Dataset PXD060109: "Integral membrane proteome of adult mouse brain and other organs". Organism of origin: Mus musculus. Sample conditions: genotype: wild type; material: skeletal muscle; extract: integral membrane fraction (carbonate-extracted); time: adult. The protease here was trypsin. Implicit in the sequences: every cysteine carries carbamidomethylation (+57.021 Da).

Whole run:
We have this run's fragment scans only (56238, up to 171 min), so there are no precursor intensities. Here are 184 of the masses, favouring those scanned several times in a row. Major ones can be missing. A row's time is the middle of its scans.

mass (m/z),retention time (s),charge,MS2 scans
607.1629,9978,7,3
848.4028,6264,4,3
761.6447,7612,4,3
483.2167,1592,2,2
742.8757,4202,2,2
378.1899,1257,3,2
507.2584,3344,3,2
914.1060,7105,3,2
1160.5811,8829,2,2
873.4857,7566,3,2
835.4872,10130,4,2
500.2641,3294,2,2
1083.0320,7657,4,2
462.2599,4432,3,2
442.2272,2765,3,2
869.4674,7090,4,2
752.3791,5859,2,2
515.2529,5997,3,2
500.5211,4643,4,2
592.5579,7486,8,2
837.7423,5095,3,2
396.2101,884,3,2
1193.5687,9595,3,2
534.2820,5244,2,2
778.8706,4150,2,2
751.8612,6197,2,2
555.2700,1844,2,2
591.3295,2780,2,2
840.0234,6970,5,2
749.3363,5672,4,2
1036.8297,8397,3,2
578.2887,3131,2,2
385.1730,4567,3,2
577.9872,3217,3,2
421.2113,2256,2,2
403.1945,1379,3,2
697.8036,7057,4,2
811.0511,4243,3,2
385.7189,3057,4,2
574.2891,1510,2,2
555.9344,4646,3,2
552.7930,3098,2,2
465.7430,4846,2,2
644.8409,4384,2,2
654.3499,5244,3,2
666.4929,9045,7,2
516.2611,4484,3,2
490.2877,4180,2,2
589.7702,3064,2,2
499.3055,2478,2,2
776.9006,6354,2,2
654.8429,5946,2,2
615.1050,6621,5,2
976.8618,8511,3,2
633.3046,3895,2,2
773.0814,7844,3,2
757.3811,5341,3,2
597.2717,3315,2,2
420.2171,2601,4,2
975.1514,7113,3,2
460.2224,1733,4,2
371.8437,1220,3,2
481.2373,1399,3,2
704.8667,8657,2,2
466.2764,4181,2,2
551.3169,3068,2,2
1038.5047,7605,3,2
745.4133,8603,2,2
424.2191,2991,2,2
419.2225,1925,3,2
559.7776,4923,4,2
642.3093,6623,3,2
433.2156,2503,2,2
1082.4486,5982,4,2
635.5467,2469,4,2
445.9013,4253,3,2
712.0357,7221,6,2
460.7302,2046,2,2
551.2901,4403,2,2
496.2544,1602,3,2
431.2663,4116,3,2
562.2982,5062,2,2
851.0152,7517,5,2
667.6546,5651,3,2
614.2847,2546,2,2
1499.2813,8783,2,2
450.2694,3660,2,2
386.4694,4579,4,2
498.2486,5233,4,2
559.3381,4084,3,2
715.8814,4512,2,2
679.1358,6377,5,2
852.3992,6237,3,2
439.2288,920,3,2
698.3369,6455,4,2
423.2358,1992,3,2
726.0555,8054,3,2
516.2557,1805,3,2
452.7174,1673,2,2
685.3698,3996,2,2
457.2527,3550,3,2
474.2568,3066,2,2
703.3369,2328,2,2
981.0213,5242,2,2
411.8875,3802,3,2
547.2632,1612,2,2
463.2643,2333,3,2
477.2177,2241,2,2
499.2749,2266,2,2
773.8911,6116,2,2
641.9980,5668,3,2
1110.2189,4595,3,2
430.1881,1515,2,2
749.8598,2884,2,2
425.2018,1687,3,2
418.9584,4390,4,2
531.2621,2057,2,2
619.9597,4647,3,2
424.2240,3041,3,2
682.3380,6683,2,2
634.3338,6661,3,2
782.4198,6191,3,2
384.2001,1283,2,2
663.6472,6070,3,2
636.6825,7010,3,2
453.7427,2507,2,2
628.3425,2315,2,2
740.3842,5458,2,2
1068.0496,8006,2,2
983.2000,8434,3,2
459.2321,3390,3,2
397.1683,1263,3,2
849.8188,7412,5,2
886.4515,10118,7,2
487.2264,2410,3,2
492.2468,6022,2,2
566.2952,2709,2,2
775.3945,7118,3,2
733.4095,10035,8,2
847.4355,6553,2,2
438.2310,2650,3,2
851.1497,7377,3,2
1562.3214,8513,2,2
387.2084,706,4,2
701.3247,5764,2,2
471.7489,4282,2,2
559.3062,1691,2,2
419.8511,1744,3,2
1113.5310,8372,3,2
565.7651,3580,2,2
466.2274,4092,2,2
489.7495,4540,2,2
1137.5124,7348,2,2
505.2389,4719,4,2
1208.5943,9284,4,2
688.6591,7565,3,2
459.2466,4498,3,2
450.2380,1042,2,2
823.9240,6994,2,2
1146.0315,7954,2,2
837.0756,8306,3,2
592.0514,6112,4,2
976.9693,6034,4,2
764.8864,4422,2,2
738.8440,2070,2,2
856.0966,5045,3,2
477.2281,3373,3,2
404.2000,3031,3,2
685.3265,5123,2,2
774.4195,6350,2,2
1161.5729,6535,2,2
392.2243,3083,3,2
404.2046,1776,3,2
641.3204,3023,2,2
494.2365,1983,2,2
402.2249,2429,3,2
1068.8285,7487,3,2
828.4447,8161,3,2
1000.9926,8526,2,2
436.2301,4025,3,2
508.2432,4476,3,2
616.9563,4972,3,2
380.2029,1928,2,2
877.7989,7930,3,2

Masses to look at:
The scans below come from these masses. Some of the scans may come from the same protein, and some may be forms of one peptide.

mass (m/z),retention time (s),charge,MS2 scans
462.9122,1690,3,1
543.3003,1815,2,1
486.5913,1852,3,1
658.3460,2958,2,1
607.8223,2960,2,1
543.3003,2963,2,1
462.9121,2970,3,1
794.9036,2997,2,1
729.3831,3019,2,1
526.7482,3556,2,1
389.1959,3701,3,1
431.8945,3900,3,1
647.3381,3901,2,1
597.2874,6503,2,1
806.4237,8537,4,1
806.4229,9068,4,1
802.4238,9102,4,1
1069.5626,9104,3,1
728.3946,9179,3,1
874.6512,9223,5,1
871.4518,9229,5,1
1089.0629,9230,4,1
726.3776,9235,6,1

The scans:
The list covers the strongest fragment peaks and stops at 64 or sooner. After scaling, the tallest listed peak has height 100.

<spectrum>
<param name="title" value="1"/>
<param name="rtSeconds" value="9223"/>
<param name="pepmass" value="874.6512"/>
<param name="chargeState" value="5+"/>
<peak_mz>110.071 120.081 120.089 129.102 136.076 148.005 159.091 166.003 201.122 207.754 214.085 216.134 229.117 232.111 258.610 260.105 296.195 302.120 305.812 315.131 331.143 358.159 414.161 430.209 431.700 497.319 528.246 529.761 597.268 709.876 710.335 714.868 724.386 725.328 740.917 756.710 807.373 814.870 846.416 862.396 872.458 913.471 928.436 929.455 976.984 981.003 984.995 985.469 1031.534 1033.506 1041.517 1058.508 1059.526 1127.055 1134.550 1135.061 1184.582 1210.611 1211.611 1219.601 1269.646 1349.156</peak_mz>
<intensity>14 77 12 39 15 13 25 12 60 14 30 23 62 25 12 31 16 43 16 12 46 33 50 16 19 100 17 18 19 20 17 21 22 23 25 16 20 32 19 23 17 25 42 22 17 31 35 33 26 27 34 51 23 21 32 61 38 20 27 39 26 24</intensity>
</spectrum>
Interpretation: LDEFGEQLSKVISLICVAVWLINIGHFNDPVHGGSW[Oxidation]FR (outside chance)
Source protein: Sarcoplasmic/endoplasmic reticulum calcium ATPase 1 (Atp2a1, Q8R429), if the peptide is right
Peaks accounted for: 120.081 = F immonium, 229.117 = b2, 1135.061 = y19^2+ isotope, 201.122 = a2, 1058.508 = y9, 331.143 = int CVA, 928.436 = y16^2+, 1219.601 = y21^2+, 984.995 = y17^2+, 1041.517 = y18^2+, 358.159 = b3, 1134.550 = y19^2+, 814.870 = y14^2+, 159.091 = W immonium, 1349.156 = y23^2+, 725.328 = y6, 862.396 = y7, 714.868 = b13-18^2+, 1210.611 = y21-18^2+, 431.700 = y7^2+, 529.761 = y9^2+, 430.209 = int CVAV, 756.710 = y19^3+, 110.071 = H immonium, 315.131 = int GEQ

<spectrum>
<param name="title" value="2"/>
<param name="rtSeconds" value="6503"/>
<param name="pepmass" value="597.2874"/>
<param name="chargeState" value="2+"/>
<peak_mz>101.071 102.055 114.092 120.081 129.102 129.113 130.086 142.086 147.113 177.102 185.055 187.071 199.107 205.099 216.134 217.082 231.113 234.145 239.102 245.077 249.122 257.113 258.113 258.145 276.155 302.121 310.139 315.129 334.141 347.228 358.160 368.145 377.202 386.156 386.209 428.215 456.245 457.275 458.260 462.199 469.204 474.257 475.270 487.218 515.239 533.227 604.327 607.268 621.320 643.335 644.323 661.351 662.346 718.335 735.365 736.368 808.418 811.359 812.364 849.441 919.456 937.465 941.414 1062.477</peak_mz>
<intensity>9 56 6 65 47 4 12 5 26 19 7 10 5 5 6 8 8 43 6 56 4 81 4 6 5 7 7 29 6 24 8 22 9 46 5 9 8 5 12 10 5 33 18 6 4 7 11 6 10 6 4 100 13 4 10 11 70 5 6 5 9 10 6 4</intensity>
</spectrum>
Interpretation: [Formyl]-LDEFGEQLSK (favoured)
Source protein: Sarcoplasmic/endoplasmic reticulum calcium ATPase 1 (Atp2a1, Q8R429) (or a close relative), if the peptide is right
Peaks accounted for: 661.351 = y6, 257.113 = b2, 808.418 = y7, 120.081 = F immonium, 102.055 = E immonium, 245.077 = int DE, 129.102 = y1-18, 386.156 = b3, 234.145 = y2, 315.129 = int GEQ, 147.113 = y1, 347.228 = y3, 368.145 = b3-18, 177.102 = int FG-28, 458.260 = y4-17, 130.086 = y1-17, 604.327 = y5, 187.071 = int GE, 462.199 = int FGEQ, 937.465 = y8, 428.215 = int GEQL, 101.071 = Q immonium, 919.456 = y8-18, 217.082 = int DE-28, 358.160 = a3, 533.227 = b4, 643.335 = y6-18, 334.141 = int EFG, 216.134 = y2-18, 114.092 = a1, 239.102 = b2-18, 142.086 = b1, 457.275 = y4-18, 205.099 = int FG, 644.323 = y6-17

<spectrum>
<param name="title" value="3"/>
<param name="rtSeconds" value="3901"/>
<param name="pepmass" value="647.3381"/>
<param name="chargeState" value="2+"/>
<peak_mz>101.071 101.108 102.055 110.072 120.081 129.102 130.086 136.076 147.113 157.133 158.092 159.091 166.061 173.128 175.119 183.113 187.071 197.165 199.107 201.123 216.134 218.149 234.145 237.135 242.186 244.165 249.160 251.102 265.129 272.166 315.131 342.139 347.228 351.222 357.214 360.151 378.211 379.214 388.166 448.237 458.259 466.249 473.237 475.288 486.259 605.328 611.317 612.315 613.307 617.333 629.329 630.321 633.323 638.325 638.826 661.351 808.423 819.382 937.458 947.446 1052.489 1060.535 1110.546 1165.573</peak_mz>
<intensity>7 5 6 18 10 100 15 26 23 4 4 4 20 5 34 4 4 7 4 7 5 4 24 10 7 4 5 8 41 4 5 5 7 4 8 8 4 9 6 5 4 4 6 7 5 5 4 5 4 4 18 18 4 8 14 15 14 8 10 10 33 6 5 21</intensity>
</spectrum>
Interpretation: KLDEFGEQLSK (secure)
Source protein: Sarcoplasmic/endoplasmic reticulum calcium ATPase 1 (Atp2a1, Q8R429) (or a close relative)
Peaks accounted for: 129.102 = y1-18, 1052.489 = y9, 234.145 = y2, 147.113 = y1, 1165.573 = y10, 130.086 = y1-17, 661.351 = y6, 638.826 = precursor-17^2+, 808.423 = y7, 937.458 = y8, 120.081 = F immonium, 947.446 = b8, 819.382 = b7, 357.214 = b3, 101.071 = Q immonium, 347.228 = y3, 242.186 = b2, 475.288 = y4, 1060.535 = b9, 102.055 = E immonium, 216.134 = y2-18, 101.108 = a1, 486.259 = b4, 315.131 = int GEQ, 605.328 = a5, 458.259 = y4-17, 633.323 = b5

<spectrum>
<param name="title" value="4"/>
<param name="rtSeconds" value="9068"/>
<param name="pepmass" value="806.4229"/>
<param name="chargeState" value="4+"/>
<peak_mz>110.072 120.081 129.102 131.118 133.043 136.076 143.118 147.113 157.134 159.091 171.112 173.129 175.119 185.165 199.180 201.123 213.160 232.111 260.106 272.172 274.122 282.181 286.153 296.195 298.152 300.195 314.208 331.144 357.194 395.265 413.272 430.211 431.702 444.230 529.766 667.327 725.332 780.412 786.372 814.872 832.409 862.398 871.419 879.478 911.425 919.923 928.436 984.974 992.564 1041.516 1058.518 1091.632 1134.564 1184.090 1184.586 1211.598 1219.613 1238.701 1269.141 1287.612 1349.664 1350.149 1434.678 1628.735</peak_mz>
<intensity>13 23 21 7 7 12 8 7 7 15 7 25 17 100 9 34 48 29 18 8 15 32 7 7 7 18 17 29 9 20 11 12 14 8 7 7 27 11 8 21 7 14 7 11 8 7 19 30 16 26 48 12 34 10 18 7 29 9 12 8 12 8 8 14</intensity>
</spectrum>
Interpretation: VISLICVAVWLINIGHFNDPVHGGSW[Oxidation]FR (favoured)
Source protein: Sarcoplasmic/endoplasmic reticulum calcium ATPase 1 (Atp2a1, Q8R429), if the peptide is right
Peaks accounted for: 185.165 = a2, 213.160 = b2, 1058.518 = y9, 201.123 = int IS, 1134.564 = y19^2+, 282.181 = b3-18, 984.974 = y17^2+, 331.144 = int CVA, 1219.613 = y21^2+, 232.111 = int CV-28, 725.332 = y6, 1041.516 = y18^2+, 173.129 = int IS-28, 120.081 = F immonium, 814.872 = y14^2+, 395.265 = b4-18, 928.436 = y16^2+, 300.195 = b3, 1184.586 = y20^2+ isotope, 260.106 = int CV, 175.119 = y1, 314.208 = int ISL, 159.091 = W immonium, 274.122 = int IC, 431.702 = y7^2+, 862.398 = y7, 1628.735 = y14, 110.072 = H immonium, 430.211 = int CVAV, 1269.141 = y22^2+, 413.272 = b4, 1184.090 = y20^2+, 357.194 = int AVW, 1287.612 = y11, 786.372 = y13^2+, 444.230 = int ICVA, 143.118 = int VA-28, 1434.678 = y12, 919.923 = y16-17^2+, 871.419 = y15^2+, 529.766 = y9^2+, 296.195 = int ISL-18, 133.043 = C(cam) immonium, 171.112 = int VA, 286.153 = int VW

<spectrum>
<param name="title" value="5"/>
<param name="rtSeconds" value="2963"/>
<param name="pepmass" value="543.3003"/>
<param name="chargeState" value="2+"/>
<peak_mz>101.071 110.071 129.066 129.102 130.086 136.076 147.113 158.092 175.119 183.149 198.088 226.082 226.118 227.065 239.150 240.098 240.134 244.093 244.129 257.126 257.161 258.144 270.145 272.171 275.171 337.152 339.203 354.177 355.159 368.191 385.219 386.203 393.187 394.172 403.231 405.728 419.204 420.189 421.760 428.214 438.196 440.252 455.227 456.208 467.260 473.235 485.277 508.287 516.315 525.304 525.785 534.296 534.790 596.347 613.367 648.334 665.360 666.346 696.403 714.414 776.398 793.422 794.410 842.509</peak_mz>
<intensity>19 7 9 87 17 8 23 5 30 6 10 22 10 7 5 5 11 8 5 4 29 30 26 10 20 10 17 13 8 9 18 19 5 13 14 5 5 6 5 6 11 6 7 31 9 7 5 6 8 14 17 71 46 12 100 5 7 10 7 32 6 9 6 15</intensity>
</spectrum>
Interpretation: QDKTPLQQK (secure)
Source protein: Sarcoplasmic/endoplasmic reticulum calcium ATPase 1 (Atp2a1, Q8R429)
Peaks accounted for: 613.367 = y5, 129.102 = y1-18, 534.296 = precursor-18^2+, 534.790 = precursor-17^2+, 714.414 = y6, 456.208 = b4-17, 258.144 = y2-17, 257.161 = y2-18, 147.113 = y1, 226.082 = b2-18, 275.171 = y2, 101.071 = a1, 386.203 = y3-17, 385.219 = y3-18, 130.086 = y1-17, 339.203 = int PLQ, 842.509 = y7, 403.231 = y3, 354.177 = b3-18, 666.346 = b6-17, 793.422 = b7-18, 467.260 = int PLQQ, 244.093 = b2, 355.159 = b3-17, 516.315 = y4, 696.403 = y6-18, 455.227 = b4-18, 665.360 = b6-18, 227.065 = b2-17, 473.235 = b4, 794.410 = b7-17, 440.252 = int TPLQ, 244.129 = int DK, 421.760 = y7^2+, 257.126 = int QQ

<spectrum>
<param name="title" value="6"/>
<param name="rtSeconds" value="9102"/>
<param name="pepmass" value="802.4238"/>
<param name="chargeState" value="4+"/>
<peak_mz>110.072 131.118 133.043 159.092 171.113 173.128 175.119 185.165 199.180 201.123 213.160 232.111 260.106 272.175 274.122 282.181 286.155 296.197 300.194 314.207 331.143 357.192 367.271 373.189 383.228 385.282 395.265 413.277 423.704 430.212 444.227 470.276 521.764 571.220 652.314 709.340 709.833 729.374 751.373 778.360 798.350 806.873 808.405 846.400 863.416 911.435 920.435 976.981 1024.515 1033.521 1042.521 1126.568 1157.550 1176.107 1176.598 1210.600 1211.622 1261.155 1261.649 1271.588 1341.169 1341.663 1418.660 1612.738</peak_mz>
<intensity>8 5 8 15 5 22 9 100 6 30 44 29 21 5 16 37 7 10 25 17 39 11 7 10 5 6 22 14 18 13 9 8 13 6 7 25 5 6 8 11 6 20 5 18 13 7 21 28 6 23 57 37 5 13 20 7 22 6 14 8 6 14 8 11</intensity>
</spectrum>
Interpretation: VISLICVAVWLINIGHFNDPVHGGSWFR (secure)
Source protein: Sarcoplasmic/endoplasmic reticulum calcium ATPase 1 (Atp2a1, Q8R429)
Peaks accounted for: 185.165 = a2, 1042.521 = y9, 213.160 = b2, 331.143 = int CVA, 1126.568 = y19^2+, 282.181 = b3-18, 201.123 = int IS, 232.111 = int CV-28, 976.981 = y17^2+, 709.340 = y6, 300.194 = b3, 1033.521 = y18^2+, 1211.622 = y21^2+, 173.128 = int IS-28, 395.265 = b4-18, 260.106 = int CV, 920.435 = y16^2+, 806.873 = y14^2+, 846.400 = y7, 423.704 = y7^2+, 314.207 = int ISL, 274.122 = int IC, 159.092 = W immonium, 413.277 = b4, 1261.649 = y22^2+ isotope, 1341.663 = y23^2+ isotope, 521.764 = y9^2+, 430.212 = int CVAV, 863.416 = y15^2+, 1176.107 = y20^2+, 357.192 = int AVW, 778.360 = y13^2+, 1612.738 = y14, 373.189 = int ICV, 296.197 = int ISL-18, 175.119 = y1, 444.227 = int ICVA, 1418.660 = y12, 110.072 = H immonium, 470.276 = int AVWL, 133.043 = C(cam) immonium, 1271.588 = y11, 751.373 = y19^3+, 911.435 = y16-18^2+, 652.314 = y5, 286.155 = int VW, 385.282 = a4, 1261.155 = y22^2+, 1024.515 = y9-18, 1341.169 = y23^2+, 709.833 = y12^2+, 1157.550 = y10, 171.113 = int VA

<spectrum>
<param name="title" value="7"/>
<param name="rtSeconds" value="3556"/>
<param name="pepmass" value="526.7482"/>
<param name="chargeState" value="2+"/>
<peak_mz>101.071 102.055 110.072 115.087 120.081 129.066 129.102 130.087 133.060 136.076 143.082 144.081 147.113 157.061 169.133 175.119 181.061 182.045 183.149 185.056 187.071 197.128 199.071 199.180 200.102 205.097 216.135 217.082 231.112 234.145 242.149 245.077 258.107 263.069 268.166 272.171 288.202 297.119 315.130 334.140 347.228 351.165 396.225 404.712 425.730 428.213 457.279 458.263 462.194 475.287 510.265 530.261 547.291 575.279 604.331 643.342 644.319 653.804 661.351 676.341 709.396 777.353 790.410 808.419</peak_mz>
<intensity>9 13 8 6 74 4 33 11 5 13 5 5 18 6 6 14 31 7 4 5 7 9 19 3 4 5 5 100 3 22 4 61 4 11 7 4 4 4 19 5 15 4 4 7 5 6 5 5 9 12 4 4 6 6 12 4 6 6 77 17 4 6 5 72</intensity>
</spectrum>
Relative to scan 3, the neutral mass is about 241.18 Da lighter. Shared peaks include that scan's y1, y2, y3, y4, y6 and y7. Moved by the same mass: that scan's b4 to 245.077 (b2 here).
Interpretation: DEFGEQLSK (secure)
Source protein: Sarcoplasmic/endoplasmic reticulum calcium ATPase 1 (Atp2a1, Q8R429) (or a close relative)
Peaks accounted for: 217.082 = a2, 661.351 = y6, 120.081 = F immonium, 808.419 = y7, 245.077 = b2, 129.102 = y1-18, 234.145 = y2, 315.130 = int GEQ, 147.113 = y1, 347.228 = y3, 102.055 = E immonium, 475.287 = y4, 604.331 = y5, 130.087 = y1-17, 462.194 = int FGEQ, 101.071 = Q immonium, 404.712 = y7^2+, 187.071 = int GE, 428.213 = int GEQL, 644.319 = y6-17, 458.263 = y4-17, 790.410 = y7-18, 457.279 = y4-18, 205.097 = int FG, 334.140 = int EFG, 216.135 = y2-18, 258.107 = int EQ, 643.342 = y6-18, 242.149 = int QL, 297.119 = int GEQ-18

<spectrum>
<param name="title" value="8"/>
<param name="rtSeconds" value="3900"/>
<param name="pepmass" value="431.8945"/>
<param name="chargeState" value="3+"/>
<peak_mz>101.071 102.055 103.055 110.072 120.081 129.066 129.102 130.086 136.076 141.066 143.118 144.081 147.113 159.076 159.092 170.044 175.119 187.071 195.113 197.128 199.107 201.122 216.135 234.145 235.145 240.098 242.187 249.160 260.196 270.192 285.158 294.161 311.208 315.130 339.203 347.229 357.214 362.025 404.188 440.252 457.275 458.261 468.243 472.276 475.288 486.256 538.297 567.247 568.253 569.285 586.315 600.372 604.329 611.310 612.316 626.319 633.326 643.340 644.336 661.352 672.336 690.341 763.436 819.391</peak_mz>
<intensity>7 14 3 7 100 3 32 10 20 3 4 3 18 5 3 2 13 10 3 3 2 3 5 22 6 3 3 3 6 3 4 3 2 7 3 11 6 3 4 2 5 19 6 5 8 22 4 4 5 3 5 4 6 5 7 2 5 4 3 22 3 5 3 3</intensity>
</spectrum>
The same neutral mass as scan 3, at another charge and at about the same time. The peaks in common include scan 3's b4, b5, b7, y1, y2, y3, y4 and y6.
Interpretation: KLDEFGEQLSK (secure)
Source protein: Sarcoplasmic/endoplasmic reticulum calcium ATPase 1 (Atp2a1, Q8R429) (or a close relative)
Peaks accounted for: 120.081 = F immonium, 129.102 = y1-18, 661.352 = y6, 486.256 = b4, 234.145 = y2, 458.261 = y4-17, 147.113 = y1, 102.055 = E immonium, 347.229 = y3, 130.086 = y1-17, 187.071 = int GE, 475.288 = y4, 101.071 = Q immonium, 315.130 = int GEQ, 357.214 = b3, 468.243 = b4-18, 604.329 = y5, 586.315 = y5-18, 159.076 = int GE-28, 690.341 = b6, 457.275 = y4-18, 216.135 = y2-18, 633.326 = b5, 643.340 = y6-18, 201.122 = int LS, 339.203 = b3-18, 672.336 = b6-18, 242.187 = b2, 819.391 = b7

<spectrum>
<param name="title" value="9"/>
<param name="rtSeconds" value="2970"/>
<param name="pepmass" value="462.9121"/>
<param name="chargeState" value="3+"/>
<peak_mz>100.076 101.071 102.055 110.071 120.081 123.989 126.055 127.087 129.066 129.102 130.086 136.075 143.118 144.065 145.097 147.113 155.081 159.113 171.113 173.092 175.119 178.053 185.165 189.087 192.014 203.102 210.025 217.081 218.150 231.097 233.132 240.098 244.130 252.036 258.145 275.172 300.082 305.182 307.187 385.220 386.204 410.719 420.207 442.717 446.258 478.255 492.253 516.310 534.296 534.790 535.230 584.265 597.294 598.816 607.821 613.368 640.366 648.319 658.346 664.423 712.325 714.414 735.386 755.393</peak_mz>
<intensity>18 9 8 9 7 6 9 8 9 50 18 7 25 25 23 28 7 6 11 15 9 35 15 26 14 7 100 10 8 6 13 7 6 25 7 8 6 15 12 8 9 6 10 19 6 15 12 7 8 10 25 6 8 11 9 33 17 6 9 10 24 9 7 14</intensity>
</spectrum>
Against scan 5, this peptide measures about 301.13 Da heavier. Recurring here: scan 5's y1, y2, y4, y5 and y6.
Interpretation: ATEQDKTPLQQK (secure)
Source protein: Sarcoplasmic/endoplasmic reticulum calcium ATPase 1 (Atp2a1, Q8R429)
Peaks accounted for: 129.102 = y1-18, 613.368 = y5, 147.113 = y1, 145.097 = a2, 130.086 = y1-17, 173.092 = b2, 307.187 = y5^2+, 598.816 = y10-18^2+, 534.790 = y9-17^2+, 101.071 = Q immonium, 714.414 = y6, 386.204 = y3-17, 658.346 = y11^2+, 607.821 = y10^2+, 102.055 = E immonium, 275.172 = y2, 385.220 = y3-18, 534.296 = y9-18^2+, 258.145 = y2-17, 155.081 = b2-18, 516.310 = y4

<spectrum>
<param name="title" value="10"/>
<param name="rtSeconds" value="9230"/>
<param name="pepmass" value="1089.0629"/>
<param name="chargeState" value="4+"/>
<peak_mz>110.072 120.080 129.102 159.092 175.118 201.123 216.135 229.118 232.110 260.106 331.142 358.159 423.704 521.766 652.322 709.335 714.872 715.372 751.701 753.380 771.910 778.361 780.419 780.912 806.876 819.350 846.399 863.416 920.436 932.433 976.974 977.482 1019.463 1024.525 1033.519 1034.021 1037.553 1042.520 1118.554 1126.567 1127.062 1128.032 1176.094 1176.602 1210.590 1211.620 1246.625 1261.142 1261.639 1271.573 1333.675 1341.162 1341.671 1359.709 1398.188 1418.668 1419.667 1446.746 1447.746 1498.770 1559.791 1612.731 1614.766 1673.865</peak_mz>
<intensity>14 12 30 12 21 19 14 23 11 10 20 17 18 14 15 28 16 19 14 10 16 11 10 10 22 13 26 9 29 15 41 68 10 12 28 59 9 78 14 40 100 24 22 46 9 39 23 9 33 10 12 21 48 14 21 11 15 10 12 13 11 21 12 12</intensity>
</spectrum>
Relative to scan 6, this peptide measures about 1146.56 Da heavier. Shared peaks include that scan's y16^2+, y17^2+, y18^2+, y19^2+, y20^2+, y21^2+, y22^2+ and y23^2+. Moved by the same mass: that scan's b2 to 1359.709 (b12 here), b3 to 1446.746 (b13 here).
Interpretation: LDEFGEQLSKVISLICVAVWLINIGHFNDPVHGGSWFR (secure)
Source protein: Sarcoplasmic/endoplasmic reticulum calcium ATPase 1 (Atp2a1, Q8R429)
Peaks accounted for: 1127.062 = y19^2+ isotope, 1042.520 = y9, 977.482 = y17^2+ isotope, 1034.021 = y18^2+ isotope, 1341.671 = y23^2+ isotope, 1176.602 = y20^2+ isotope, 976.974 = y17^2+, 1126.567 = y19^2+, 1211.620 = y21^2+, 920.436 = y16^2+, 1033.519 = y18^2+, 709.335 = y6, 846.399 = y7, 229.118 = b2, 1246.625 = b11, 1176.094 = y20^2+, 806.876 = y14^2+, 1612.731 = y14, 175.118 = y1, 1341.162 = y23^2+, 331.142 = int CVA, 201.123 = a2, 715.372 = b13-17^2+, 423.704 = y7^2+, 358.159 = b3, 714.872 = b13-18^2+, 771.910 = b14-17^2+, 1419.667 = y12 isotope, 932.433 = b8, 652.322 = y5, 1359.709 = b12, 216.135 = int SK, 110.072 = H immonium, 521.766 = y9^2+, 819.350 = b7, 120.080 = F immonium, 159.092 = W immonium, 1447.746 = b13 isotope, 1418.668 = y12, 778.361 = y13^2+, 232.110 = int CV-28, 1019.463 = b9, 1271.573 = y11, 260.106 = int CV, 1446.746 = b13, 780.419 = b14^2+, 1261.142 = y22^2+, 863.416 = y15^2+

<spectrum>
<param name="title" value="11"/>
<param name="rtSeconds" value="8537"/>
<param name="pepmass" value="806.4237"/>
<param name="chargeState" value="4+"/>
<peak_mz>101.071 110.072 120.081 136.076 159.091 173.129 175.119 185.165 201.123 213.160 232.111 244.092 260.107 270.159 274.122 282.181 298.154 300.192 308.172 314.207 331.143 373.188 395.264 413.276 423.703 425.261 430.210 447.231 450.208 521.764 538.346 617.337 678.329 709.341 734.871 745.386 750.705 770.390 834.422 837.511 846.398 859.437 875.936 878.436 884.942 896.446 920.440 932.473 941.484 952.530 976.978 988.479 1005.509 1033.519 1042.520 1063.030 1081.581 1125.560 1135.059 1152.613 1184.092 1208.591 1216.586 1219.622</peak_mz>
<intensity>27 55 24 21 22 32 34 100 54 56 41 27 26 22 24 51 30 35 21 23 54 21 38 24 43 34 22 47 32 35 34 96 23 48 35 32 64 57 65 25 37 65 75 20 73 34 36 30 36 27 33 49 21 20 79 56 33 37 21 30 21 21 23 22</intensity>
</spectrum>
Interpretation: VISLICVAVW[Oxidation]LINIGHFNDPVHGGSWFR (uncertain)
Source protein: Sarcoplasmic/endoplasmic reticulum calcium ATPase 1 (Atp2a1, Q8R429), if the peptide is right
Peaks accounted for: 185.165 = a2, 1042.520 = y9, 213.160 = b2, 110.072 = H immonium, 331.143 = int CVA, 282.181 = b3-18, 709.341 = y6, 423.703 = y7^2+, 395.264 = b4-18, 1125.560 = y19-18^2+, 846.398 = y7, 920.440 = y16^2+, 300.192 = b3, 521.764 = y9^2+, 175.119 = y1, 976.978 = y17^2+, 298.154 = y4^2+, 413.276 = b4, 120.081 = F immonium, 314.207 = int ISL, 159.091 = W immonium, 430.210 = int CVAV, 373.188 = int ICV, 1184.092 = y20^2+, 308.172 = int IGH, 1033.519 = y18^2+

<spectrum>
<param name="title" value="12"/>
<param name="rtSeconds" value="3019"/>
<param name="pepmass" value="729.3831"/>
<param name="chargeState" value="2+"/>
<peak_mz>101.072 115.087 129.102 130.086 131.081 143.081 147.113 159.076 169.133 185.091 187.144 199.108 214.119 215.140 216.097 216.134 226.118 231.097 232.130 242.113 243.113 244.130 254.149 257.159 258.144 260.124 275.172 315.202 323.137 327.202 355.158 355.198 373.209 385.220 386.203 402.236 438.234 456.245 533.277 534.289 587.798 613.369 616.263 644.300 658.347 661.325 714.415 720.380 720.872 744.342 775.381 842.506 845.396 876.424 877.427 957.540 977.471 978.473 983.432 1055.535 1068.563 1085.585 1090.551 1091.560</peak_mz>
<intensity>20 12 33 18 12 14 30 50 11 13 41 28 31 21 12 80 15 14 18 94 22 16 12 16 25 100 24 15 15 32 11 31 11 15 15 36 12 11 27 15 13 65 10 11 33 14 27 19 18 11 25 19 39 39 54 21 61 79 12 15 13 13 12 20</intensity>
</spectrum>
Relative to scan 9, this peptide measures about 71.04 Da heavier. Shared peaks include scan 9's y1, y2, y5, y6 and y11^2+. Shifted by that mass: scan 9's b2 to 244.130 (b3 here).
Interpretation: AATEQDKTPLQQK (secure)
Source protein: Sarcoplasmic/endoplasmic reticulum calcium ATPase 1 (Atp2a1, Q8R429)
Peaks accounted for: 216.134 = a3, 613.369 = y5, 845.396 = b8, 658.347 = y11^2+, 129.102 = y1-18, 327.202 = int KTP, 147.113 = y1, 714.415 = y6, 258.144 = y2-17, 275.172 = y2, 957.540 = y8, 101.072 = Q immonium, 842.506 = y7, 720.380 = precursor-18^2+, 720.872 = precursor-17^2+, 130.086 = y1-17, 257.159 = y2-18, 244.130 = b3, 226.118 = b3-18, 534.289 = y9-18^2+, 385.220 = y3-18, 386.203 = y3-17, 1055.535 = b10, 143.081 = b2, 1068.563 = y9-17, 1085.585 = y9, 115.087 = a2, 355.158 = b4-18, 744.342 = b7, 616.263 = b6

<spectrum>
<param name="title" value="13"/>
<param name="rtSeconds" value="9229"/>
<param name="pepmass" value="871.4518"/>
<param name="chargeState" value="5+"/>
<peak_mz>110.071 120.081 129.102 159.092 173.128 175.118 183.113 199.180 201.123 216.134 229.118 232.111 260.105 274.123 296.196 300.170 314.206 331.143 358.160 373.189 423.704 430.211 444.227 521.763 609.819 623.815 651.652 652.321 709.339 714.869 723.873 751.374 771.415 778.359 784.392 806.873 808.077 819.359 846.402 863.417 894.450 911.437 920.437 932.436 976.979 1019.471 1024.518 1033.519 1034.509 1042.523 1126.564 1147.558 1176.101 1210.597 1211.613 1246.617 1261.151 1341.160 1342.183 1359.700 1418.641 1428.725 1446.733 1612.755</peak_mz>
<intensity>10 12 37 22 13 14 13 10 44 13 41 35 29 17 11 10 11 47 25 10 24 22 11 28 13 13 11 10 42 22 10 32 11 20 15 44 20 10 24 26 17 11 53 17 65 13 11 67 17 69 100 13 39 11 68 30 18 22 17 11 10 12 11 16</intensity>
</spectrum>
Same neutral mass as scan 10, in a different charge state and at about the same time. The peaks in common include scan 10's y16^2+, y17^2+, y18^2+, y19^2+, y20^2+, y21^2+, y22^2+ and y23^2+.
Interpretation: LDEFGEQLSKVISLICVAVWLINIGHFNDPVHGGSWFR (secure)
Source protein: Sarcoplasmic/endoplasmic reticulum calcium ATPase 1 (Atp2a1, Q8R429)
Peaks accounted for: 1126.564 = y19^2+, 1042.523 = y9, 1211.613 = y21^2+, 1033.519 = y18^2+, 976.979 = y17^2+, 920.437 = y16^2+, 331.143 = int CVA, 806.873 = y14^2+, 201.123 = a2, 709.339 = y6, 229.118 = b2, 1176.101 = y20^2+, 232.111 = int CV-28, 751.374 = y19^3+, 1246.617 = b11, 260.105 = int CV, 521.763 = y9^2+, 863.417 = y15^2+, 358.160 = b3, 423.704 = y7^2+, 846.402 = y7, 159.092 = W immonium, 1341.160 = y23^2+, 430.211 = int CVAV, 714.869 = b13-18^2+, 778.359 = y13^2+, 808.077 = y21^3+, 1261.151 = y22^2+, 932.436 = b8, 894.450 = y23^3+, 274.123 = int IC, 1612.755 = y14, 784.392 = y20^3+, 175.118 = y1, 623.815 = b11^2+, 1019.471 = b9, 216.134 = int SK, 1147.558 = b10, 1428.725 = b13-18, 120.081 = F immonium, 771.415 = b14-18^2+, 1024.518 = y9-18, 296.196 = int ISL-18, 444.227 = int ICVA, 1446.733 = b13, 911.437 = y16-18^2+, 314.206 = int ISL, 1359.700 = b12, 651.652 = y17^3+, 373.189 = int ICV, 723.873 = b13^2+, 1418.641 = y12, 652.321 = y5, 110.071 = H immonium, 819.359 = b7, 300.170 = int WL

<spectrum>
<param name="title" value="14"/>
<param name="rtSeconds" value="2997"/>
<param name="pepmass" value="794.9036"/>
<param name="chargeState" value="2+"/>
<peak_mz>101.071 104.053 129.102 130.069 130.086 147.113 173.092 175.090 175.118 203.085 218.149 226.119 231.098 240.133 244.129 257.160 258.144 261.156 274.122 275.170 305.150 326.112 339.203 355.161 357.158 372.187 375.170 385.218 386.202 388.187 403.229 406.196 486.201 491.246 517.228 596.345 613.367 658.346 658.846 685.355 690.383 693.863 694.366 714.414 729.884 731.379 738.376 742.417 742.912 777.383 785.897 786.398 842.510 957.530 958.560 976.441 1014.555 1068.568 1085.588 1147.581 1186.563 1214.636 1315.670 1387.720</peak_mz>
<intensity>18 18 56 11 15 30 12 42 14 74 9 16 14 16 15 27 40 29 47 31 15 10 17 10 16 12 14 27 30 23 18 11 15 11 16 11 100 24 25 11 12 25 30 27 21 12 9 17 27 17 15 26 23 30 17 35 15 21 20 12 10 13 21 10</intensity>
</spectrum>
Relative to scan 12, the neutral mass is about 131.04 Da heavier. Recurring here: that scan's y1, y2, y5, y6, y7, y8, y9 and y11^2+. Moved by the same mass: that scan's b2 to 274.122 (b3 here), b3 to 375.170 (b4 here), b8 to 976.441 (b9 here).
Interpretation: MAATEQDKTPLQQK (secure)
Source protein: Sarcoplasmic/endoplasmic reticulum calcium ATPase 1 (Atp2a1, Q8R429)
Peaks accounted for: 613.367 = y5, 203.085 = b2, 129.102 = y1-18, 274.122 = b3, 175.090 = a2, 258.144 = y2-17, 976.441 = b9, 275.170 = y2, 957.530 = y8, 147.113 = y1, 694.366 = y12^2+ isotope, 386.202 = y3-17, 257.160 = y2-18, 714.414 = y6, 385.218 = y3-18, 786.398 = precursor-18^2+ isotope, 658.846 = y11^2+ isotope, 693.863 = y12^2+, 658.346 = y11^2+, 842.510 = y7, 1068.568 = y9-17, 1085.588 = y9, 104.053 = M immonium, 101.071 = Q immonium, 403.229 = y3, 339.203 = int PLQ, 357.158 = b4-18, 785.897 = precursor-18^2+, 486.201 = b5-18, 130.086 = y1-17, 244.129 = int DK, 231.098 = int TE, 375.170 = b4, 1214.636 = y10, 372.187 = int QDK, 173.092 = int AT, 596.345 = y5-17, 685.355 = y12-17^2+

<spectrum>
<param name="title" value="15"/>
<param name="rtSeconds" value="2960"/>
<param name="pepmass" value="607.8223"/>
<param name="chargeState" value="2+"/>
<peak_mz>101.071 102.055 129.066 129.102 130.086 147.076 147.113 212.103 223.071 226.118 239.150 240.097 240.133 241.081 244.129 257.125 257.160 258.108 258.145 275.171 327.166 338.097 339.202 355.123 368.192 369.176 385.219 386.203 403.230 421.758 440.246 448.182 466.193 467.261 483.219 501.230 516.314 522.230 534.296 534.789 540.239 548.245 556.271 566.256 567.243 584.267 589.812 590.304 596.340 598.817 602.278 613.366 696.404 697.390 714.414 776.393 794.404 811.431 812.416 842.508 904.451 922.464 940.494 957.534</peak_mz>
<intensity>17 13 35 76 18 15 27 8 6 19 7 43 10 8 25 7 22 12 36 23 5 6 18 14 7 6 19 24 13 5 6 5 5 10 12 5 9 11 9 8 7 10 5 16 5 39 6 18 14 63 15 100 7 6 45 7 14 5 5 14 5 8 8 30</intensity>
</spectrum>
Against scan 5, the neutral mass is about 129.04 Da heavier. Recurring here: that scan's y1, y2, y3, y4, y5, y6, y7 and y7^2+. Shifted by that mass: scan 5's b4 to 602.278 (b5 here).
Interpretation: EQDKTPLQQK (secure)
Source protein: Sarcoplasmic/endoplasmic reticulum calcium ATPase 1 (Atp2a1, Q8R429)
Peaks accounted for: 613.366 = y5, 129.102 = y1-18, 598.817 = precursor-18^2+, 714.414 = y6, 240.097 = b2-18, 584.267 = b5-18, 258.145 = y2-17, 957.534 = y8, 147.113 = y1, 244.129 = int DK, 386.203 = y3-17, 275.171 = y2, 257.160 = y2-18, 385.219 = y3-18, 130.086 = y1-17, 339.202 = int PLQ, 101.071 = Q immonium, 602.278 = b5, 355.123 = b3-18, 842.508 = y7, 596.340 = y5-17, 794.404 = b7-18, 102.055 = a1, 403.230 = y3, 258.108 = b2, 483.219 = b4-18, 467.261 = int PLQQ, 534.296 = y9-18^2+, 516.314 = y4, 534.789 = y9-17^2+, 241.081 = b2-17, 922.464 = b8-18, 696.404 = y6-18, 257.125 = int QQ, 440.246 = int TPLQ, 697.390 = y6-17, 501.230 = b4, 812.416 = b7, 421.758 = y7^2+

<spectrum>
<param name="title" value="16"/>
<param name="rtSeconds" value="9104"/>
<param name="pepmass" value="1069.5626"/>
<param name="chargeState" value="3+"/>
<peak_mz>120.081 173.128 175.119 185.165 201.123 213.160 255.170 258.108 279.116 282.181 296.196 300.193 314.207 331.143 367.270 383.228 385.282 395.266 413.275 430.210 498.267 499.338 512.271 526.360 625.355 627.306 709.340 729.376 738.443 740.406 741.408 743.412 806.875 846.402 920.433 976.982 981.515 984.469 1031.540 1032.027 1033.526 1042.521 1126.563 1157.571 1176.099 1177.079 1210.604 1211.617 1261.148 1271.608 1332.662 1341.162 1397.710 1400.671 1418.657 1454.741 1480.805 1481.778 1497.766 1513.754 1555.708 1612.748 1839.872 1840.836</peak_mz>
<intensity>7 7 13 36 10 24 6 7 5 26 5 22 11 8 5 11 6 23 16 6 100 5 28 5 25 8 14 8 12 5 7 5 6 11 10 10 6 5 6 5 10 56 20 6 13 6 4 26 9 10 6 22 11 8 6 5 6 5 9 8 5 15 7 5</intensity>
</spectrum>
The same neutral mass as scan 6, at another charge and at about the same time. The peaks in common include scan 6's y16^2+, y17^2+, y18^2+, y19^2+, y20^2+, y21^2+, y22^2+ and y23^2+.
Interpretation: VISLICVAVWLINIGHFNDPVHGGSWFR (secure)
Source protein: Sarcoplasmic/endoplasmic reticulum calcium ATPase 1 (Atp2a1, Q8R429)
Peaks accounted for: 1042.521 = y9, 185.165 = a2, 1211.617 = y21^2+, 282.181 = b3-18, 213.160 = b2, 395.266 = b4-18, 300.193 = b3, 1341.162 = y23^2+, 1126.563 = y19^2+, 413.275 = b4, 1612.748 = y14, 709.340 = y6, 175.119 = y1, 1176.099 = y20^2+, 1397.710 = y24^2+, 846.402 = y7, 314.207 = int ISL, 1033.526 = y18^2+, 1271.608 = y11, 976.982 = y17^2+, 920.433 = y16^2+, 201.123 = int IS, 1497.766 = y26^2+, 1261.148 = y22^2+, 331.143 = int CVA, 120.081 = F immonium, 1839.872 = y16, 173.128 = int IS-28, 385.282 = a4, 1418.657 = y12, 1332.662 = y23-17^2+, 430.210 = int CVAV, 806.875 = y14^2+, 1555.708 = y13, 526.360 = b5, 296.196 = int ISL-18

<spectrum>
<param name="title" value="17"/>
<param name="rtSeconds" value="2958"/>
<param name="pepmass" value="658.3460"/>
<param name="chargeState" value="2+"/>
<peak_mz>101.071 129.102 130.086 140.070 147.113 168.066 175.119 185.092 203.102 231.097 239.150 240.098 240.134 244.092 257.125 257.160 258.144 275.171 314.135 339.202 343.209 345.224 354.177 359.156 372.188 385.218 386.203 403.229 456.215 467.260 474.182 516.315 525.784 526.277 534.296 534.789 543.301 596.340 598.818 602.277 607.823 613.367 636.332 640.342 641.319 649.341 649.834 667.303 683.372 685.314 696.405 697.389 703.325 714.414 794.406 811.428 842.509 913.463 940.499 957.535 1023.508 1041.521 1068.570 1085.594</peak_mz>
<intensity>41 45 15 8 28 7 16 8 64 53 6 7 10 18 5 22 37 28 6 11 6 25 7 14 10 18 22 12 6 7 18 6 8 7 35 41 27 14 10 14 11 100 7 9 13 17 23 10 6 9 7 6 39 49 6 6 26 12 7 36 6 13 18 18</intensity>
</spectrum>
Compared with scan 9, the neutral mass is about 71.04 Da lighter. The peaks in common include that scan's y1, y2, y4, y5, y6 and y10^2+.
Interpretation: TEQDKTPLQQK (secure)
Source protein: Sarcoplasmic/endoplasmic reticulum calcium ATPase 1 (Atp2a1, Q8R429)
Peaks accounted for: 613.367 = y5, 203.102 = a2, 231.097 = b2, 714.414 = y6, 129.102 = y1-18, 534.789 = y9-17^2+, 101.071 = Q immonium, 703.325 = b6, 258.144 = y2-17, 957.535 = y8, 534.296 = y9-18^2+, 147.113 = y1, 275.171 = y2, 543.301 = y9^2+, 842.509 = y7, 649.834 = precursor-17^2+, 257.160 = y2-18, 386.203 = y3-17, 1085.594 = y9, 1068.570 = y9-17, 474.182 = b4, 385.218 = y3-18, 244.092 = int QD, 649.341 = precursor-18^2+, 130.086 = y1-17, 359.156 = b3, 602.277 = b5, 596.340 = y5-17, 1041.521 = b9, 913.463 = b8, 403.229 = y3, 607.823 = y10^2+, 339.202 = int PLQ, 372.188 = int QDK, 598.818 = y10-18^2+, 685.314 = b6-18, 467.260 = int PLQQ, 696.405 = y6-18, 1023.508 = b9-18, 697.389 = y6-17, 516.315 = y4, 257.125 = int QQ

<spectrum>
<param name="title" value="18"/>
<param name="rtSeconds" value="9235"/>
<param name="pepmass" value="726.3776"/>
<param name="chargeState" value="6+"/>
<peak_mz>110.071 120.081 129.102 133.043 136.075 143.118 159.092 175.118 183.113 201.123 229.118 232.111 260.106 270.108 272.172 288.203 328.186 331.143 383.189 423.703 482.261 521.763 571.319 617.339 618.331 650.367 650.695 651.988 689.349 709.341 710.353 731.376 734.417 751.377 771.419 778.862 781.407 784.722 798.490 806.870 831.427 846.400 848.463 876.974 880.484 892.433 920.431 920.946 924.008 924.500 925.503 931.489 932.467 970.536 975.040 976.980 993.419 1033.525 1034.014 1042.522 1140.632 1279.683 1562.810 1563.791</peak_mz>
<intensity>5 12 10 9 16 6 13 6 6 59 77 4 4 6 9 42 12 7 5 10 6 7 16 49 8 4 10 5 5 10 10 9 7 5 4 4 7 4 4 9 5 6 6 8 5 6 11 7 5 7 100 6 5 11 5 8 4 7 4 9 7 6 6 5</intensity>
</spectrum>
The same neutral mass as scan 10, in a different charge state and at about the same time. The peaks in common include scan 10's y7, y7^2+, y9, y9^2+, y14^2+, y16^2+, y17^2+ and y18^2+.
Interpretation: LDEFGEQLSKVISLICVAVWLINIGHFNDPVHGGSWFR (probable)
Source protein: Sarcoplasmic/endoplasmic reticulum calcium ATPase 1 (Atp2a1, Q8R429)
Peaks accounted for: 229.118 = b2, 201.123 = a2, 159.092 = W immonium, 120.081 = F immonium, 920.431 = y16^2+, 709.341 = y6, 423.703 = y7^2+, 1042.522 = y9, 133.043 = C(cam) immonium, 806.870 = y14^2+, 976.980 = y17^2+, 1033.525 = y18^2+, 521.763 = y9^2+, 331.143 = int CVA, 175.118 = y1, 846.400 = y7, 751.377 = y19^3+, 110.071 = H immonium, 689.349 = y18^3+, 771.419 = b14-18^2+
Probable co-eluting peptide: DIVPGDIVEVAVGDKVPADIR [z=3] - 288.203 = y2, 328.186 = b3, 482.261 = b5, 571.319 = y5, 970.536 = y9, 1140.632 = y11

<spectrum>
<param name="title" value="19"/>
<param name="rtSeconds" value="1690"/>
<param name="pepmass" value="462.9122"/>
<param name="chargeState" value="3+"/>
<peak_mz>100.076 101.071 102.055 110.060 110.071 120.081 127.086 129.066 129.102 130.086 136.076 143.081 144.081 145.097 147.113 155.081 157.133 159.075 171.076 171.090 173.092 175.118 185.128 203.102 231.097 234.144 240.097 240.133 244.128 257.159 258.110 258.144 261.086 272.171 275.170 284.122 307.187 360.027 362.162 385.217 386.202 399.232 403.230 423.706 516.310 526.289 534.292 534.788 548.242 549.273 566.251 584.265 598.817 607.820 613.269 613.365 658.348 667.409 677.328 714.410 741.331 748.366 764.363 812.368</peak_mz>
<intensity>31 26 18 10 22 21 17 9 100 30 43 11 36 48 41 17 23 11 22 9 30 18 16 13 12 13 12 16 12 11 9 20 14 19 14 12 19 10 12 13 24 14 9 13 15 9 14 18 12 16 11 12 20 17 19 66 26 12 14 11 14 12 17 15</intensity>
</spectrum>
Same precursor as scan 9, but 21 min earlier. Recurring here: scan 9's y1, y2, y4, y5, y5^2+, y6, y10^2+ and y11^2+.
Interpretation: ATEQDKTPLQQK (secure)
Source protein: Sarcoplasmic/endoplasmic reticulum calcium ATPase 1 (Atp2a1, Q8R429)
Peaks accounted for: 129.102 = y1-18, 613.365 = y5, 145.097 = a2, 147.113 = y1, 130.086 = y1-17, 173.092 = b2, 658.348 = y11^2+, 101.071 = Q immonium, 386.202 = y3-17, 258.144 = y2-17, 598.817 = y10-18^2+, 307.187 = y5^2+, 534.788 = y9-17^2+, 102.055 = E immonium, 607.820 = y10^2+, 155.081 = b2-18, 516.310 = y4, 275.170 = y2, 534.292 = y9-18^2+, 385.217 = y3-18, 284.122 = b3-18, 714.410 = y6, 257.159 = y2-18, 403.230 = y3

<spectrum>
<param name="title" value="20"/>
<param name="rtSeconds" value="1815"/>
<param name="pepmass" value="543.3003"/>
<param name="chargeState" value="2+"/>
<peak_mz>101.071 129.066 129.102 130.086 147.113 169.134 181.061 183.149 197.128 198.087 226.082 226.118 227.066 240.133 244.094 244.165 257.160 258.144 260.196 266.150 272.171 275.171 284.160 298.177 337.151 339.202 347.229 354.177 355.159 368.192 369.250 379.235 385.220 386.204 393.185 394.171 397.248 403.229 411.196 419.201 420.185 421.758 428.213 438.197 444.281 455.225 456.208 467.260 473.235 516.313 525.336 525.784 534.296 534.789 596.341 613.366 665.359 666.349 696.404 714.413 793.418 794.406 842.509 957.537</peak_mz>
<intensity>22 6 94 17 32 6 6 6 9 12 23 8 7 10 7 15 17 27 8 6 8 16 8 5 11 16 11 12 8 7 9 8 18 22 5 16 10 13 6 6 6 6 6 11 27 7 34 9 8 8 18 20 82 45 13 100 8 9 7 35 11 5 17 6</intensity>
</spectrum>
The same precursor as scan 5, but 19 min earlier. Shared peaks include that scan's y1, y2, y3, y4, y5, y6, y7 and y7^2+.
Interpretation: QDKTPLQQK (secure)
Source protein: Sarcoplasmic/endoplasmic reticulum calcium ATPase 1 (Atp2a1, Q8R429)
Peaks accounted for: 613.366 = y5, 129.102 = y1-18, 534.296 = precursor-18^2+, 534.789 = precursor-17^2+, 714.413 = y6, 456.208 = b4-17, 147.113 = y1, 258.144 = y2-17, 226.082 = b2-18, 386.204 = y3-17, 101.071 = a1, 385.220 = y3-18, 842.509 = y7, 130.086 = y1-17, 257.160 = y2-18, 339.202 = int PLQ, 275.171 = y2, 596.341 = y5-17, 403.229 = y3, 354.177 = b3-18, 793.418 = b7-18, 666.349 = b6-17, 467.260 = int PLQQ, 355.159 = b3-17, 516.313 = y4, 473.235 = b4, 665.359 = b6-18, 455.225 = b4-18, 244.094 = b2, 696.404 = y6-18, 227.066 = b2-17, 421.758 = y7^2+, 957.537 = y8, 794.406 = b7-17

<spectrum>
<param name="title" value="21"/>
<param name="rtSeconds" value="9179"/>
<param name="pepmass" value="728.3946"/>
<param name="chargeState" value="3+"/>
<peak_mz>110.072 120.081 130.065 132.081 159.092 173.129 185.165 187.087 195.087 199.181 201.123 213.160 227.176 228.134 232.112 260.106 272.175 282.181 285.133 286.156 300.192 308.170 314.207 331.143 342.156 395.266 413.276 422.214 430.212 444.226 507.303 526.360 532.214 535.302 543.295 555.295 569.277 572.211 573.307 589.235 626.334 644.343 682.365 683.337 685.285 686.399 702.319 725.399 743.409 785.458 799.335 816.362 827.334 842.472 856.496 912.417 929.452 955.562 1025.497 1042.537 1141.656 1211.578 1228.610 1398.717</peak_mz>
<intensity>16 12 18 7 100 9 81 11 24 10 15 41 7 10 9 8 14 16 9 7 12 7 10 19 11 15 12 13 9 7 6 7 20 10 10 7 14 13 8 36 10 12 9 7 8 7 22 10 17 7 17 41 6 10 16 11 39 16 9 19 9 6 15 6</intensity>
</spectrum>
Relative to scan 16, this peptide measures about 1023.50 Da lighter. Recurring here: that scan's b2, b3, b4 and b5. Shifted by that mass: scan 16's y13 to 532.214 (y4 here), y14 to 589.235 (y5 here), y16 to 816.362 (y7 here).
Interpretation: VISLICVAVWLINIGHFND (secure)
Source protein: Sarcoplasmic/endoplasmic reticulum calcium ATPase 1 (Atp2a1, Q8R429)
Peaks accounted for: 159.092 = W immonium, 185.165 = a2, 816.362 = y7, 213.160 = b2, 929.452 = y8, 589.235 = y5, 195.087 = int GH, 702.319 = y6, 532.214 = y4, 331.143 = int CVA, 1042.537 = y9, 799.335 = y7-17, 856.496 = b8, 282.181 = b3-18, 955.562 = b9, 110.072 = H immonium, 1228.610 = y10, 201.123 = int IS, 395.266 = b4-18, 422.214 = int NIGH, 572.211 = y5-17, 120.081 = F immonium, 413.276 = b4, 300.192 = b3, 342.156 = int GHF, 912.417 = y8-17, 314.207 = int ISL, 228.134 = int IN, 199.181 = int LI-28, 1141.656 = b10, 173.129 = int IS-28, 285.133 = int HF, 430.212 = int CVAV, 1025.497 = y9-17, 232.112 = int CV-28, 260.106 = int CV, 686.399 = b6, 785.458 = b7, 444.226 = int ICVA, 526.360 = b5, 227.176 = int LI, 286.156 = int VW, 308.170 = int IGH, 1211.578 = y10-17, 1398.717 = y12

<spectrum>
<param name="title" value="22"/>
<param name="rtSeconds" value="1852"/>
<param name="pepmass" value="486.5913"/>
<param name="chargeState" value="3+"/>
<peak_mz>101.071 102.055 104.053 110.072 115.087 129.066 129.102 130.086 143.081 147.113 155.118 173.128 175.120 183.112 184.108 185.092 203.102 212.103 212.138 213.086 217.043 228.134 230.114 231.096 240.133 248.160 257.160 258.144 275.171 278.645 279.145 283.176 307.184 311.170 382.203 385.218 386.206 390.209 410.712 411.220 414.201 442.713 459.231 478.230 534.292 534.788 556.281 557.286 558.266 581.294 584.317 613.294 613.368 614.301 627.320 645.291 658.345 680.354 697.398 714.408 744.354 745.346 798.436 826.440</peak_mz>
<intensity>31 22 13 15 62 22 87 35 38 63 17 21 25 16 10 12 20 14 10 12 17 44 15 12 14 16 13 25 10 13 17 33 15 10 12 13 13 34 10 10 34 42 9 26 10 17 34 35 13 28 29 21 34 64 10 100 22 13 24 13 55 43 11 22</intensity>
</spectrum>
Same neutral mass as scan 12, at another charge, but 19 min earlier. The peaks in common include scan 12's b2, b7, y1, y2, y5, y6 and y11^2+.
Interpretation: AATEQDKTPLQQK (probable)
Source protein: Sarcoplasmic/endoplasmic reticulum calcium ATPase 1 (Atp2a1, Q8R429)
Peaks accounted for: 129.102 = y1-18, 147.113 = y1, 115.087 = a2, 744.354 = b7, 143.081 = b2, 130.086 = y1-17, 613.368 = y5, 414.201 = b8-18^2+, 101.071 = Q immonium, 258.144 = y2-17, 697.398 = y6-17, 658.345 = y11^2+, 102.055 = E immonium, 534.788 = y9-17^2+, 307.184 = y5^2+, 257.160 = y2-18, 386.206 = y3-17, 385.218 = y3-18, 714.408 = y6, 534.292 = y9-18^2+, 275.171 = y2

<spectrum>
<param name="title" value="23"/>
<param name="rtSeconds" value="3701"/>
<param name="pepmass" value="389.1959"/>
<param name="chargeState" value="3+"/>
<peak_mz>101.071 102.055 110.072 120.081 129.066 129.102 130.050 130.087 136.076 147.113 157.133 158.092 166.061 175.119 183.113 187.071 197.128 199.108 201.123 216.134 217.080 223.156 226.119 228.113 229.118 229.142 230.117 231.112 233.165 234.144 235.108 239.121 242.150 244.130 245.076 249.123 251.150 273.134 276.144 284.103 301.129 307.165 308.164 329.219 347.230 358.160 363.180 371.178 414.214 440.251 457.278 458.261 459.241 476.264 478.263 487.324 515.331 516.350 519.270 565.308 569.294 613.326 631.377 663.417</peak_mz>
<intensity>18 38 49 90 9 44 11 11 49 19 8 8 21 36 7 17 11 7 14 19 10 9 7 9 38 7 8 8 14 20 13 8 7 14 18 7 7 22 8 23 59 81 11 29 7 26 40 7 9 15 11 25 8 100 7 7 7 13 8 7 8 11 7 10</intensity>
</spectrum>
Compared with scan 7, this peptide measures about 113.08 Da heavier. Recurring here: scan 7's y1, y2 and y3. Moved by the same mass: that scan's b2 to 358.160 (b3 here).
Interpretation: LDEFGEQLSK (secure)
Source protein: Sarcoplasmic/endoplasmic reticulum calcium ATPase 1 (Atp2a1, Q8R429) (or a close relative)
Peaks accounted for: 120.081 = F immonium, 129.102 = y1-18, 102.055 = E immonium, 229.118 = b2, 329.219 = y3-18, 358.160 = b3, 458.261 = y4-17, 234.144 = y2, 147.113 = y1, 216.134 = y2-18, 101.071 = Q immonium, 201.123 = a2, 130.087 = y1-17, 457.278 = y4-18, 229.142 = y4-18^2+, 347.230 = y3

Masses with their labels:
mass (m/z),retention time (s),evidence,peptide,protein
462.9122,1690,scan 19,ATEQDKTPLQQK,Atp2a1
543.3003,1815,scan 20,QDKTPLQQK,Atp2a1
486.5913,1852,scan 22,AATEQDKTPLQQK,Atp2a1
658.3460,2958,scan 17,TEQDKTPLQQK,Atp2a1
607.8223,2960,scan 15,EQDKTPLQQK,Atp2a1
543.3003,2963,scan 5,QDKTPLQQK,Atp2a1
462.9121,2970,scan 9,ATEQDKTPLQQK,Atp2a1
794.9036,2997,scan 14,MAATEQDKTPLQQK,Atp2a1
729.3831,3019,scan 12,AATEQDKTPLQQK,Atp2a1
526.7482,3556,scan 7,DEFGEQLSK,Atp2a1 (or a close relative)
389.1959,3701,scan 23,LDEFGEQLSK,Atp2a1 (or a close relative)
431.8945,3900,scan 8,KLDEFGEQLSK,Atp2a1 (or a close relative)
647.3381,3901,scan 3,KLDEFGEQLSK,Atp2a1 (or a close relative)
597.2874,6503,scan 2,[Formyl]-LDEFGEQLSK (uncertain),"Atp2a1 (or a close relative), if the peptide is right"
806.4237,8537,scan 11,VISLICVAVW[Oxidation]LINIGHFNDPVHGGSWFR (only a guess),"Atp2a1, if the peptide is right"
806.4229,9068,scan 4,VISLICVAVWLINIGHFNDPVHGGSW[Oxidation]FR (uncertain),"Atp2a1, if the peptide is right"
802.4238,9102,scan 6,VISLICVAVWLINIGHFNDPVHGGSWFR,Atp2a1
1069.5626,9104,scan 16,VISLICVAVWLINIGHFNDPVHGGSWFR,Atp2a1
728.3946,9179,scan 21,VISLICVAVWLINIGHFND,Atp2a1
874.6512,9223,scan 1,LDEFGEQLSKVISLICVAVWLINIGHFNDPVHGGSW[Oxidation]FR (only a guess),"Atp2a1, if the peptide is right"
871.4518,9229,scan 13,LDEFGEQLSKVISLICVAVWLINIGHFNDPVHGGSWFR,Atp2a1
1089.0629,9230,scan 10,LDEFGEQLSKVISLICVAVWLINIGHFNDPVHGGSWFR,Atp2a1
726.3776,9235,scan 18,LDEFGEQLSKVISLICVAVWLINIGHFNDPVHGGSWFR,Atp2a1

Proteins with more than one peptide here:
- Scans 3, 5, 6, 7, 8, 9, 10, 12, 13, 14, 15, 16, 17, 18, 19, 20, 21, 22 and 23: 12 peptides of Sarcoplasmic/endoplasmic reticulum calcium ATPase 1 (Atp2a1, Q8R429). These scans cover residues 239-290 of its 994 residues. 3 of the peptides could also come from a close relative. Scans 1, 2, 4 and 11 may belong here too.